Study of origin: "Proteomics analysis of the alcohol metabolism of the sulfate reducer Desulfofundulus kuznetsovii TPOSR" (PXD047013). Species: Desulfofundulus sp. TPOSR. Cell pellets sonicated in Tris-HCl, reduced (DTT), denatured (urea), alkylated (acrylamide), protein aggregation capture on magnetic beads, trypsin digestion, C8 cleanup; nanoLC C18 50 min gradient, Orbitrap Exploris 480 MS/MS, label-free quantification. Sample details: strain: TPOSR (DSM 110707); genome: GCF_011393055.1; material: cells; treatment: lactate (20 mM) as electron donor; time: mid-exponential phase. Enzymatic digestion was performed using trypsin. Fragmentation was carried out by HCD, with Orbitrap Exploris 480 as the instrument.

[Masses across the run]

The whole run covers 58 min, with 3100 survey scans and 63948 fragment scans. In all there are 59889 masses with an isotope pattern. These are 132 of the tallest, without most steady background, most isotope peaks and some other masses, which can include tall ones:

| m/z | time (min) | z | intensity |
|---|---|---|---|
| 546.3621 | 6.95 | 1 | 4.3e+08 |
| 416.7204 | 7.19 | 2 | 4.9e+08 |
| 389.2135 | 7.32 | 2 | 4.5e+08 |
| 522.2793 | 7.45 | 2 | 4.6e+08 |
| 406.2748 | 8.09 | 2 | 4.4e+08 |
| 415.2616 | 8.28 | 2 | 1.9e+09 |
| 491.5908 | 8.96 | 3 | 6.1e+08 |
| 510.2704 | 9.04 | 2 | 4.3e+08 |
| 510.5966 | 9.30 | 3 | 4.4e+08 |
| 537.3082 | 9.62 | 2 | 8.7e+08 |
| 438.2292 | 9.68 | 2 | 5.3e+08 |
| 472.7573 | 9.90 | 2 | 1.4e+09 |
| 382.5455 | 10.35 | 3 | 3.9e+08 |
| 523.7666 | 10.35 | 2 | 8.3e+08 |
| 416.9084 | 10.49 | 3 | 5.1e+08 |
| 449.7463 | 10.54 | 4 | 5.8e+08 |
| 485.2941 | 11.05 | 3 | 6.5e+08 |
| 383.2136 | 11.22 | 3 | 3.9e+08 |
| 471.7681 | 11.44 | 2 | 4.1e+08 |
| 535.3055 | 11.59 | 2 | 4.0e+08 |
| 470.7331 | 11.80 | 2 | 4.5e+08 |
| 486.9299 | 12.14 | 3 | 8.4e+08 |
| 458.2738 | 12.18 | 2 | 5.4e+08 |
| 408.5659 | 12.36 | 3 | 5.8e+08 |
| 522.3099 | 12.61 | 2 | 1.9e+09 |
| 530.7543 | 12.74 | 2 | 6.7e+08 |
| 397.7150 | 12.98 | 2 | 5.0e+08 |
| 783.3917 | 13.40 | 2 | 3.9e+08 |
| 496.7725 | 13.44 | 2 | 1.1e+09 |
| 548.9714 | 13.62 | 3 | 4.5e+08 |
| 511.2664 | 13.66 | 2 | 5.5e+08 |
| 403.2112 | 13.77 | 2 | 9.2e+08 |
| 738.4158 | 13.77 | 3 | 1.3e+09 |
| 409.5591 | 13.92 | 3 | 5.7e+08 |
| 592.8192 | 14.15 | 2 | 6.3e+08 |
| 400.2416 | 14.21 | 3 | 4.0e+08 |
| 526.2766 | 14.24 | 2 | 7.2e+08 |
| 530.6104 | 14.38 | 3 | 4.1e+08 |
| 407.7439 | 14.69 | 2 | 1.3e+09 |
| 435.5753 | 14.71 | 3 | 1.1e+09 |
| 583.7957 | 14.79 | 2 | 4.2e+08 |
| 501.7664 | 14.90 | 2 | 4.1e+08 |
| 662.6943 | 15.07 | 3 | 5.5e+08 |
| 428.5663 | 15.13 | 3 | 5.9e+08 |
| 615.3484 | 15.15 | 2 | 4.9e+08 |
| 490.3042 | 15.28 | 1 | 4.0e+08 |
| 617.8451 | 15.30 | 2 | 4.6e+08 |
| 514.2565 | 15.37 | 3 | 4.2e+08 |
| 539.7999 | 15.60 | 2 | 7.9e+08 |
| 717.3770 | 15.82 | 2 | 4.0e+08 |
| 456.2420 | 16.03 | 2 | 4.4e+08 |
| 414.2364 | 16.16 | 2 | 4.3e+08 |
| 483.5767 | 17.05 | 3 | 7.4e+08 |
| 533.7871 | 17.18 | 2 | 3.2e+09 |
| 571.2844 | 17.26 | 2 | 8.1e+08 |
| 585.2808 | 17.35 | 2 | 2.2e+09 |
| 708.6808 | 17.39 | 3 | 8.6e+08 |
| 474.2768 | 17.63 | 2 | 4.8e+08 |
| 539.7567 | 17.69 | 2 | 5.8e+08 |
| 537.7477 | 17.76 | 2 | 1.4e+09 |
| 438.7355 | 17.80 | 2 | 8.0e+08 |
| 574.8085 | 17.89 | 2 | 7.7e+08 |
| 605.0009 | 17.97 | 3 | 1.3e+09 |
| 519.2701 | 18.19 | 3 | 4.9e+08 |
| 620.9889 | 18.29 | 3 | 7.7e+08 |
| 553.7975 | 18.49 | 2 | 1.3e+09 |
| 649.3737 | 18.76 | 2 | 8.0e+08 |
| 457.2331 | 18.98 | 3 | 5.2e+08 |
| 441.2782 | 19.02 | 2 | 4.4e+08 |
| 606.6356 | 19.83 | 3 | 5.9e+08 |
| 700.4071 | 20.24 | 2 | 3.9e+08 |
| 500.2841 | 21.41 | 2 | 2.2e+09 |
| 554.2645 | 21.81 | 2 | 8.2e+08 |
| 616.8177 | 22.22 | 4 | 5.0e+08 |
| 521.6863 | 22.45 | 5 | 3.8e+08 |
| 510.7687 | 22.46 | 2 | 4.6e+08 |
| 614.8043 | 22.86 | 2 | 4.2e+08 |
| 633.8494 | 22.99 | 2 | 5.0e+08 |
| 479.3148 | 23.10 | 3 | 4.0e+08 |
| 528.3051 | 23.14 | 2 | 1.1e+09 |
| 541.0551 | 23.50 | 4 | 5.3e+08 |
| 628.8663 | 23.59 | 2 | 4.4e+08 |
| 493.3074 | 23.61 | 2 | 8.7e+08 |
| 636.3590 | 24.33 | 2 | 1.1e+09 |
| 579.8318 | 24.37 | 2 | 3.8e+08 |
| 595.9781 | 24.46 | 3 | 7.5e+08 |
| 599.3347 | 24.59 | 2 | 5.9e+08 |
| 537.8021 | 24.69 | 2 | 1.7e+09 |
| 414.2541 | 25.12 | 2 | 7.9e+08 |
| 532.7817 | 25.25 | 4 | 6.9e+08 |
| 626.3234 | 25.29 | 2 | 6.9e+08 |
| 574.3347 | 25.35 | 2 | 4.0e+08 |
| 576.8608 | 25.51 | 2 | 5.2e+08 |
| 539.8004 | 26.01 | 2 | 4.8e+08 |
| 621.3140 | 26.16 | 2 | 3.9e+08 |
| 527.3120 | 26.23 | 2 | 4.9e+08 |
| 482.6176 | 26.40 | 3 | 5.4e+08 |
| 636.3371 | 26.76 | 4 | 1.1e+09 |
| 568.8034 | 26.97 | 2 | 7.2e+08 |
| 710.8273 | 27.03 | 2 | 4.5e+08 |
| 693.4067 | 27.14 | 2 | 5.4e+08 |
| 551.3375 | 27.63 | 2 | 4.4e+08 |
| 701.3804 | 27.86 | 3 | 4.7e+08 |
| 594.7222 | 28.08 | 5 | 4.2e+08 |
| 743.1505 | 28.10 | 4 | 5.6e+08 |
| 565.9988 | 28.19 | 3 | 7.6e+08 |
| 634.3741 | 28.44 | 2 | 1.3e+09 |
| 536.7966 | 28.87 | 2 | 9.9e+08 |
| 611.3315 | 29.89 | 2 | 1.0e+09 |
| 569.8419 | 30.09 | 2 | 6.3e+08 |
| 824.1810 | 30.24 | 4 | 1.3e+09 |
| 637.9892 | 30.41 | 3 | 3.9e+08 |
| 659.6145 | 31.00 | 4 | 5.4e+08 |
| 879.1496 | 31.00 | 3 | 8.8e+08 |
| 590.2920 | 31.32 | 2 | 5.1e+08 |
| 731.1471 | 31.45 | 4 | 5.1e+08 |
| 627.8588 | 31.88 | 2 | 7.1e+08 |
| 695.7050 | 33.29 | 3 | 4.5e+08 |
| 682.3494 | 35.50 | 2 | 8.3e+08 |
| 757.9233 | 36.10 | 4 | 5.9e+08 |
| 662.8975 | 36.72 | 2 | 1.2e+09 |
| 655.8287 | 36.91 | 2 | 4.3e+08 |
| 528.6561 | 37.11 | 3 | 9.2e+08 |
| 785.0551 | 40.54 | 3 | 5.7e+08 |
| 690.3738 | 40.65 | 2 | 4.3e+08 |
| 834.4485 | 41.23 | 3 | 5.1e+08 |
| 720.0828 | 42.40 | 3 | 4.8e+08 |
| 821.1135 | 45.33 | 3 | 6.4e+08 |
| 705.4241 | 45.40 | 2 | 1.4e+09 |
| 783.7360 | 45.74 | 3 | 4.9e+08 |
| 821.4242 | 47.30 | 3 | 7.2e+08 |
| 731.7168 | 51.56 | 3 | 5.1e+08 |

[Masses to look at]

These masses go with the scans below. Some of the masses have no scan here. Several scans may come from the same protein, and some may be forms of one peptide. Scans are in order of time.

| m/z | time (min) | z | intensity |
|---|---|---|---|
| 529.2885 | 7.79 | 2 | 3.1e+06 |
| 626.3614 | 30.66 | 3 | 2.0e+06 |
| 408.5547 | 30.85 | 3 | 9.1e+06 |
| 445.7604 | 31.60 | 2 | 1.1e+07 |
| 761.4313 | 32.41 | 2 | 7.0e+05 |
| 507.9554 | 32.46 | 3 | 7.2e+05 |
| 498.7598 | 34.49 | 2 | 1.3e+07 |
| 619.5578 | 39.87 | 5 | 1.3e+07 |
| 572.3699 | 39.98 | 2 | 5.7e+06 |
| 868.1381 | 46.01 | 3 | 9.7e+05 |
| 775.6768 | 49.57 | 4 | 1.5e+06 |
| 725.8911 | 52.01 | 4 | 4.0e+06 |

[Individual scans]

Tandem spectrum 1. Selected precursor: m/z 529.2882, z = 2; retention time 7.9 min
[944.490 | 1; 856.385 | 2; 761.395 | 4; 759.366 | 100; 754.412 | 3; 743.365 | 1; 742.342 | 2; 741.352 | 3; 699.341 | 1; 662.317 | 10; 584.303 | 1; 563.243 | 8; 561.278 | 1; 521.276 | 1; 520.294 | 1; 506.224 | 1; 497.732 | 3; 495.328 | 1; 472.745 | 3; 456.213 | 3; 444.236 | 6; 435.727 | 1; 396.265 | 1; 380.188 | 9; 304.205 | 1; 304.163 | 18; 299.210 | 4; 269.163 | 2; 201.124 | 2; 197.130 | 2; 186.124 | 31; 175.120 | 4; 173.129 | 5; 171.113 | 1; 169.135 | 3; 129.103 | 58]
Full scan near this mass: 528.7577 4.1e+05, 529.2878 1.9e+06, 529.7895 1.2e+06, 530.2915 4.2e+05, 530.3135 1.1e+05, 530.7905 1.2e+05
Peptide candidates:
1. LGKPVGSDER [near certain, 99%]
Matched peaks: 169.14 -> PV-CO internal, 171.11 -> b(2), 175.12 -> y(1), 186.12 -> GK internal, 197.13 -> PV internal, 299.21 -> b(3), 304.16 -> y(2), 380.19 -> y(7)++, 396.27 -> b(4), 435.73 -> y(8)-NH3++, 444.24 -> y(8)++, 456.21 -> PVGSD internal, 472.75 -> y(9)++, 495.33 -> b(5), 506.22 -> y(4), 563.24 -> y(5), 662.32 -> y(6), 741.35 -> y(7)-H2O, 742.34 -> y(7)-NH3, 754.41 -> b(8), 759.37 -> y(7), 944.49 -> y(9)

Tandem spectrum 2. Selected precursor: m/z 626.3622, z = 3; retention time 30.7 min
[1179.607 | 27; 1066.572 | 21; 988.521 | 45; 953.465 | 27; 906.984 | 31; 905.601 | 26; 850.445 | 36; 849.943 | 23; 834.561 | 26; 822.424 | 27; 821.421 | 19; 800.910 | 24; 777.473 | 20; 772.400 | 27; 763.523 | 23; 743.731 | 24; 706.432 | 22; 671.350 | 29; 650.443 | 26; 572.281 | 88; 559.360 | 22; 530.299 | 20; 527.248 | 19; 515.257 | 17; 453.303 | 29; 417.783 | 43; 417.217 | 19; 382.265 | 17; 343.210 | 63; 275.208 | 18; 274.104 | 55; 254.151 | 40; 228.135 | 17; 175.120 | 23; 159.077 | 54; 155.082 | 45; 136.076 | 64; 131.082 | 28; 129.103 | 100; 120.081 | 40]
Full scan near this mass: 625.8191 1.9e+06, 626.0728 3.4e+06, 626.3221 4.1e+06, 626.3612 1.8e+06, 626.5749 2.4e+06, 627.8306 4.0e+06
Peptide candidates:
1. LRPVLALAAAETVGGDPAR [near certain, 99%]
Matched peaks: 175.12 -> y(1), 343.21 -> y(3), 382.27 -> b(7)++, 417.78 -> b(8)++, 453.30 -> b(9)++, 515.26 -> y(5), 572.28 -> y(6), 650.44 -> b(6), 671.35 -> y(7), 763.52 -> b(7), 772.40 -> y(8), 834.56 -> b(8), 905.60 -> b(9)

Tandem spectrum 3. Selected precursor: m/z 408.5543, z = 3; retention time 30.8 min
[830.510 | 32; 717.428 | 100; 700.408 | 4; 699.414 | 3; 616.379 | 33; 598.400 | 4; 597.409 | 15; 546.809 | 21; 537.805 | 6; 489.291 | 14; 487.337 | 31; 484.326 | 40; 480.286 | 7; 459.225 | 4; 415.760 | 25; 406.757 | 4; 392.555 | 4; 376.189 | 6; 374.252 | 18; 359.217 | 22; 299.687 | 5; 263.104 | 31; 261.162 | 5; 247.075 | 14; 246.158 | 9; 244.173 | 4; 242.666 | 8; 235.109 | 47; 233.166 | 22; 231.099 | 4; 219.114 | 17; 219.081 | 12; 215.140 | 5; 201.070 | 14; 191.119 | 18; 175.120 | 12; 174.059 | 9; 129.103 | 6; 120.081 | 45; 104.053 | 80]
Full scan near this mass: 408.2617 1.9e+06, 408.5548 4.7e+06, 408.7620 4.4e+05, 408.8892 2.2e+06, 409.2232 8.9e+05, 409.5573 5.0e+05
Peptide candidates:
1. MDFLTELKAR [near certain, 99%]
Matched peaks: 104.05 -> imm. M, 120.08 -> imm. F, 175.12 -> y(1), 215.14 -> LT internal, 219.08 -> a(2), 231.10 -> TE internal, 233.17 -> FL-CO internal, 235.11 -> DF-CO internal, 244.17 -> y(4)++, 246.16 -> y(2), 247.08 -> b(2), 261.16 -> FL internal, 263.10 -> DF internal, 299.69 -> y(5)-H2O++, 359.22 -> y(6)++, 374.25 -> y(3), 376.19 -> DFL internal, 406.76 -> y(7)-H2O++, 415.76 -> y(7)++, 480.29 -> y(8)-H2O++, 487.34 -> y(4), 489.29 -> y(8)++, 537.81 -> y(9)-H2O++, 546.81 -> y(9)++, 616.38 -> y(5), 699.41 -> y(6)-H2O, 700.41 -> y(6)-NH3, 717.43 -> y(6), 830.51 -> y(7)

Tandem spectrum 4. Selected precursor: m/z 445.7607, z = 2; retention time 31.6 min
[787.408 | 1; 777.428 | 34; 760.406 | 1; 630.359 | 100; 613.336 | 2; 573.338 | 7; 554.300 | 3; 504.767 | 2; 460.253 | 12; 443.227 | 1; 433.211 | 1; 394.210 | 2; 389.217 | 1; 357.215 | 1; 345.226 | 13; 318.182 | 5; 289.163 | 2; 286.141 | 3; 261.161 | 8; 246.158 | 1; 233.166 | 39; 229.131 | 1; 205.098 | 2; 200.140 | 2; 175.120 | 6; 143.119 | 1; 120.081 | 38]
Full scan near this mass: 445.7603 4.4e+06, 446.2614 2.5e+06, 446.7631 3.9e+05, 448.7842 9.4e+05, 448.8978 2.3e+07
Peptide candidates:
1. LFGLDVAR [near certain, 99%]
Matched peaks: 120.08 -> imm. F, 175.12 -> y(1), 205.10 -> FG internal, 229.13 -> y(2)-NH3, 233.17 -> a(2), 246.16 -> y(2), 261.16 -> b(2), 286.14 -> GLD internal, 318.18 -> b(3), 345.23 -> y(3), 389.22 -> y(7)++, 433.21 -> FGLD internal, 443.23 -> y(4)-NH3, 460.25 -> y(4), 573.34 -> y(5), 613.34 -> y(6)-NH3, 630.36 -> y(6), 760.41 -> y(7)-NH3, 777.43 -> y(7)

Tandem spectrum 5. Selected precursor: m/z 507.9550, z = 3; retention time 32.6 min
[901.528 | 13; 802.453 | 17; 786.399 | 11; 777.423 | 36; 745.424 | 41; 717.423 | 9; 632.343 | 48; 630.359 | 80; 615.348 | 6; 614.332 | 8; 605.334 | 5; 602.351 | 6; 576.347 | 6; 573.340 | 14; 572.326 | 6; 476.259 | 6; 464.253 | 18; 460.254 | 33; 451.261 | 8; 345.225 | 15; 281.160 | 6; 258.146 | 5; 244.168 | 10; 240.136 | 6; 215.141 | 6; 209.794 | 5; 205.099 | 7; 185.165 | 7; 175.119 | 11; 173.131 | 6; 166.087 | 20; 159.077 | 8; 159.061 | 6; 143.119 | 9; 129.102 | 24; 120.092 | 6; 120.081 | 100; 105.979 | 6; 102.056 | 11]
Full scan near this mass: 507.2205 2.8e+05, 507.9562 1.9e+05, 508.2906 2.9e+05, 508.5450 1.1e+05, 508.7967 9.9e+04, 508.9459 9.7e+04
Compared with scan 4, this peptide measures about 631.34 Da heavier. Shared peaks include that scan's y(1), y(3), y(4), y(5), y(6) and y(7).
Peptide candidates:
1. KATYPALFGLDVAR [near certain, 99%]
Matched peaks: 120.08 -> imm. F, 175.12 -> y(1), 205.10 -> FG internal, 281.16 -> b(5)++, 345.23 -> y(3), 460.25 -> y(4), 464.25 -> b(4), 573.34 -> y(5), 614.33 -> b(6)-H2O, 630.36 -> y(6), 632.34 -> b(6), 745.42 -> b(7), 777.42 -> y(7)

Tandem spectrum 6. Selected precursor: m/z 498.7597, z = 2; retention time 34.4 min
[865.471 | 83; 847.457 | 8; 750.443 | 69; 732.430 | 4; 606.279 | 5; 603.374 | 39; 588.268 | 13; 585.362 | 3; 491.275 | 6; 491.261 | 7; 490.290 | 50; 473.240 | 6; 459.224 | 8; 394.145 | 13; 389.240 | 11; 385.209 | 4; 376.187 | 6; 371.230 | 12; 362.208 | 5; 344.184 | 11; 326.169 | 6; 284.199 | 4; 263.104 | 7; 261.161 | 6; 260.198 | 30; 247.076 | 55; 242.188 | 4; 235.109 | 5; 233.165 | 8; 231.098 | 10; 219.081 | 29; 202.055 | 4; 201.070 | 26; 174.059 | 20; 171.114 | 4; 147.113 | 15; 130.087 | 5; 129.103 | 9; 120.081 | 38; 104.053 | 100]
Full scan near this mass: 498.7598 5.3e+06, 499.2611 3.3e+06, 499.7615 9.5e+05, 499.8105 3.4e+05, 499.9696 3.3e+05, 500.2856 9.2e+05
Relative to scan 3, this peptide measures about 227.14 Da lighter. Shared peaks include scan 3's b(2). Moved by the same mass: scan 3's y(3) to 147.11 (y(1) here), y(4) to 260.20 (y(2) here), y(5) to 389.24 (y(3) here), y(6) to 490.29 (y(4) here), y(7) to 603.37 (y(5) here).
Peptide candidates:
1. MDFLTELK [near certain, 99%]
Matched peaks: 104.05 -> imm. M, 120.08 -> imm. F, 129.10 -> y(1)-H2O, 130.09 -> y(1)-NH3, 147.11 -> y(1), 219.08 -> a(2), 231.10 -> TE internal, 233.17 -> FL-CO internal, 235.11 -> DF-CO internal, 242.19 -> y(2)-H2O, 247.08 -> b(2), 260.20 -> y(2), 261.16 -> FL internal, 263.10 -> DF internal, 344.18 -> LTE internal, 362.21 -> FLT internal, 371.23 -> y(3)-H2O, 376.19 -> DFL internal, 389.24 -> y(3), 394.15 -> b(3), 490.29 -> y(4), 585.36 -> y(5)-H2O, 603.37 -> y(5), 732.43 -> y(6)-H2O, 750.44 -> y(6), 847.46 -> y(7)-H2O, 865.47 -> y(7)

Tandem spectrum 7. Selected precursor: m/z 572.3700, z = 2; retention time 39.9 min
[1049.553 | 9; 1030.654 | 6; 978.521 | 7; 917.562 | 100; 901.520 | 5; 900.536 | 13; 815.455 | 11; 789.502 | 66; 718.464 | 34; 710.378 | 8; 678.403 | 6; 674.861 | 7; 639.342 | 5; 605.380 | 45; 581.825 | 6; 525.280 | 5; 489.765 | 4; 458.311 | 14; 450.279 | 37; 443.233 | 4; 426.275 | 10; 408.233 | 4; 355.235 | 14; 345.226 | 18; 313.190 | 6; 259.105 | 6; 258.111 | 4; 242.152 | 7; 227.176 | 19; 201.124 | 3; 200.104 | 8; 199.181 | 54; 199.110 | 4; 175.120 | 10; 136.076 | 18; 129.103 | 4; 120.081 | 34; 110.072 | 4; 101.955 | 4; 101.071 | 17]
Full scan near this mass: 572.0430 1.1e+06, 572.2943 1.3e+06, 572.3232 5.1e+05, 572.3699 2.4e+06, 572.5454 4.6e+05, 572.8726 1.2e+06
Peptide candidates:
1. IIQAIFLGLR [near certain, 99%]
Matched peaks: 101.07 -> imm. Q, 120.08 -> imm. F, 175.12 -> y(1), 199.18 -> a(2), 200.10 -> QA internal, 227.18 -> b(2), 242.15 -> IQ internal, 313.19 -> IQA internal, 345.23 -> y(3), 355.24 -> b(3), 426.28 -> b(4), 458.31 -> y(4), 605.38 -> y(5), 718.46 -> y(6), 789.50 -> y(7), 900.54 -> y(8)-NH3, 917.56 -> y(8), 1030.65 -> y(9)
Probably mixed in: SNGVPTYFAADIAYHLDKFR (4+), giving 259.11 -> b(3), 815.46 -> y(6), 978.52 -> y(7), 1049.55 -> y(8)

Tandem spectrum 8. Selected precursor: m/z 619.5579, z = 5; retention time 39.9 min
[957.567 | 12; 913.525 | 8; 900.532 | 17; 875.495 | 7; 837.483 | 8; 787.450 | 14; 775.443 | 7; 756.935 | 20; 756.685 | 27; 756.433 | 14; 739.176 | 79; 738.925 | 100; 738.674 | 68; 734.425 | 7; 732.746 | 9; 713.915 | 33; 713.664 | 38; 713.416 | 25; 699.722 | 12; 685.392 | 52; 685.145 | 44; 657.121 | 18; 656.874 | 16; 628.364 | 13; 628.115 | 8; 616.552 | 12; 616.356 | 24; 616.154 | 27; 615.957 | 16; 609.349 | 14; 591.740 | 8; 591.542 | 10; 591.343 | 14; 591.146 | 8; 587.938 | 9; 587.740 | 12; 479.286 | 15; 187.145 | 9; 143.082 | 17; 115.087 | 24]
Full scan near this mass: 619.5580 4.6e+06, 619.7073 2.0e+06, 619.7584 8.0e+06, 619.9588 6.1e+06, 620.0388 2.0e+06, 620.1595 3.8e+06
Peptide candidates: unidentified

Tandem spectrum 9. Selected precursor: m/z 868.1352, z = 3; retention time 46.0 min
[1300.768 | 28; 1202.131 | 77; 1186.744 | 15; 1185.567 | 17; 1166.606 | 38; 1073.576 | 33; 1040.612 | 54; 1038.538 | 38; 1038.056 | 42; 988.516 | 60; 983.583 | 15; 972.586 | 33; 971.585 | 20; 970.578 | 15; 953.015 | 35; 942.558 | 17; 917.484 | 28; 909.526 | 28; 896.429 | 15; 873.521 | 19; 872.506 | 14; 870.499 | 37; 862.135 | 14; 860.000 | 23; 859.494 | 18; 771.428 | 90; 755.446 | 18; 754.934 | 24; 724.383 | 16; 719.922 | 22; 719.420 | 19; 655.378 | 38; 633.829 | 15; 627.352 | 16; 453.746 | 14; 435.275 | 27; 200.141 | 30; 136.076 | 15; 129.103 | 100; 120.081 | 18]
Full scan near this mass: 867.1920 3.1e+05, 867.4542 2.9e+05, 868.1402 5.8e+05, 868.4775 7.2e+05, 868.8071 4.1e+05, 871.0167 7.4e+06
Peptide candidates:
1. AKAGEAVAAALAALEPFDERADFLR [very likely, 90%]
Matched peaks: 120.08 -> imm. F, 200.14 -> b(2), 435.28 -> y(3), 453.75 -> y(7)++, 627.35 -> b(7), 862.14 -> precursor-H2O+++, 917.48 -> y(16)++, 988.52 -> y(18)++, 1038.06 -> y(19)++, 1073.58 -> y(20)++, 1166.61 -> y(22)++, 1202.13 -> y(23)++

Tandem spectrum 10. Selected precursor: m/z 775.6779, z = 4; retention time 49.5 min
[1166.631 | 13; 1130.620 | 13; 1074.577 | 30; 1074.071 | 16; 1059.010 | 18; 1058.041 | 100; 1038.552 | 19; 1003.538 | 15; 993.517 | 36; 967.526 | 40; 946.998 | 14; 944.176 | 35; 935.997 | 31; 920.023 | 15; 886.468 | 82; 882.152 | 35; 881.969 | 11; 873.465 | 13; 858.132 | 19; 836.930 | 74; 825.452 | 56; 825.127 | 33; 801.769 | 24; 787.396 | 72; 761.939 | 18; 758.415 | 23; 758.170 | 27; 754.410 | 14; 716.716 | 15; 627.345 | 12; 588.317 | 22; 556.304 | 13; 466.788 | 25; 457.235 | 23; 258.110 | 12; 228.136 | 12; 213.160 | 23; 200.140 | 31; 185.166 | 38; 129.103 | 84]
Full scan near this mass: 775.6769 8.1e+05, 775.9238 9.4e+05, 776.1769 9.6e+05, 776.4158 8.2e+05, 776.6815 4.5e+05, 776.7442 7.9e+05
Peptide candidates:
1. AKAGEAVAAALAALEPFDERADFLRELVR [very likely, 90%]
Matched peaks: 200.14 -> b(2), 258.11 -> AGE internal, 457.24 -> b(5), 466.79 -> y(7)++, 588.32 -> y(14)+++, 627.35 -> b(7), 825.13 -> y(22)+++, 858.13 -> y(23)+++, 873.47 -> y(14)-NH3++, 881.97 -> y(14)++, 967.53 -> y(27)+++, 1038.55 -> y(17)++, 1074.07 -> y(18)++, 1074.58 -> y(18)++ isotope, 1130.62 -> y(19)++

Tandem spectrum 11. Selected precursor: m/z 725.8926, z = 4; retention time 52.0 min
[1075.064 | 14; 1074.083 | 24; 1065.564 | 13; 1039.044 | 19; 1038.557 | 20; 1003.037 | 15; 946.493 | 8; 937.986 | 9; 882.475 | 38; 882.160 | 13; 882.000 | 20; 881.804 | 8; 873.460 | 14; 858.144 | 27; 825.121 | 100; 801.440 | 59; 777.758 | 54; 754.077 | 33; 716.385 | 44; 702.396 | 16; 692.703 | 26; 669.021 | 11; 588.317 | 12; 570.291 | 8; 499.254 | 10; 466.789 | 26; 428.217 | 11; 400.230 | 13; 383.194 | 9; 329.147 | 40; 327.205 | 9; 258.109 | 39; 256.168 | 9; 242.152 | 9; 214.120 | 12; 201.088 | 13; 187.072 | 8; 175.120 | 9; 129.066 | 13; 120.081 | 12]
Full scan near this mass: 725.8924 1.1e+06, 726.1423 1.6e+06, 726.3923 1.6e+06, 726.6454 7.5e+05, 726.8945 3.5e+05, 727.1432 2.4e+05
Against scan 10, the neutral mass is about 199.14 Da lighter. The peaks in common include that scan's y(7)++, y(14)+++, y(17)++, y(18)++, y(22)+++ and y(23)+++.
Peptide candidates:
1. AGEAVAAALAALEPFDERADFLRELVR [near certain, 99%]
Matched peaks: 120.08 -> imm. F, 129.07 -> b(2), 175.12 -> y(1), 187.07 -> GE internal, 201.09 -> EA internal, 214.12 -> AAA internal, 242.15 -> AVA internal, 256.17 -> AAL internal, 258.11 -> b(3), 327.21 -> AAAL internal, 329.15 -> b(4), 428.22 -> b(5), 466.79 -> y(7)++, 499.25 -> b(6), 570.29 -> b(7), 588.32 -> y(14)+++, 669.02 -> y(16)+++, 692.70 -> y(17)+++, 702.40 -> y(11)++, 716.39 -> y(18)+++, 754.08 -> y(19)+++, 777.76 -> y(20)+++, 801.44 -> y(21)+++, 825.12 -> y(22)+++, 858.14 -> y(23)+++, 873.46 -> y(14)-NH3++, 937.99 -> y(15)-NH3++, 946.49 -> y(15)++, 1003.04 -> y(16)++, 1038.56 -> y(17)++, 1065.56 -> y(18)-NH3++, 1074.08 -> y(18)++

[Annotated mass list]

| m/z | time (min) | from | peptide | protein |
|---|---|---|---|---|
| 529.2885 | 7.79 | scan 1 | LGKPVGSDER | Farnesyl diphosphate synthase (A0A1M6I681) |
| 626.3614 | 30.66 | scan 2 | LRPVLALAAAETVGGDPAR | Farnesyl diphosphate synthase (A0A1M6I681) |
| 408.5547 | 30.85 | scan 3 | MDFLTELKAR | Farnesyl diphosphate synthase (A0A1M6I681) |
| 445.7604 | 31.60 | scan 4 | LFGLDVAR | Farnesyl diphosphate synthase (A0A1M6I681) |
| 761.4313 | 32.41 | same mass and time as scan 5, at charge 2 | KATYPALFGLDVAR | Farnesyl diphosphate synthase (A0A1M6I681) |
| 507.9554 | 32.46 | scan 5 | KATYPALFGLDVAR | Farnesyl diphosphate synthase (A0A1M6I681) |
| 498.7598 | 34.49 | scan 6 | MDFLTELK | Farnesyl diphosphate synthase (A0A1M6I681) |
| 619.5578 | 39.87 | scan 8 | unknown | - |
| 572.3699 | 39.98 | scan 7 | IIQAIFLGLR | CoB--CoM heterodisulfide reductase subunit C (A0A1M6DMA6) |
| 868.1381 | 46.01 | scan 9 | AKAGEAVAAALAALEPFDERADFLR | Farnesyl diphosphate synthase (A0A1M6I681) |
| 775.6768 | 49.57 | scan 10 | AKAGEAVAAALAALEPFDERADFLRELVR | Farnesyl diphosphate synthase (A0A1M6I681) |
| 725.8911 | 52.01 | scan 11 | AGEAVAAALAALEPFDERADFLRELVR | Farnesyl diphosphate synthase (A0A1M6I681) |

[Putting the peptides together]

- Scans 1, 2, 3, 4, 5, 6, 9, 10 and 11: 9 peptides of Farnesyl diphosphate synthase (SAMN02745219_02213, A0A1M6I681, Desulfofundulus thermosubterraneus). These scans cover residues 1-10, 47-65, 235-244 and 247-289 of its 296 residues.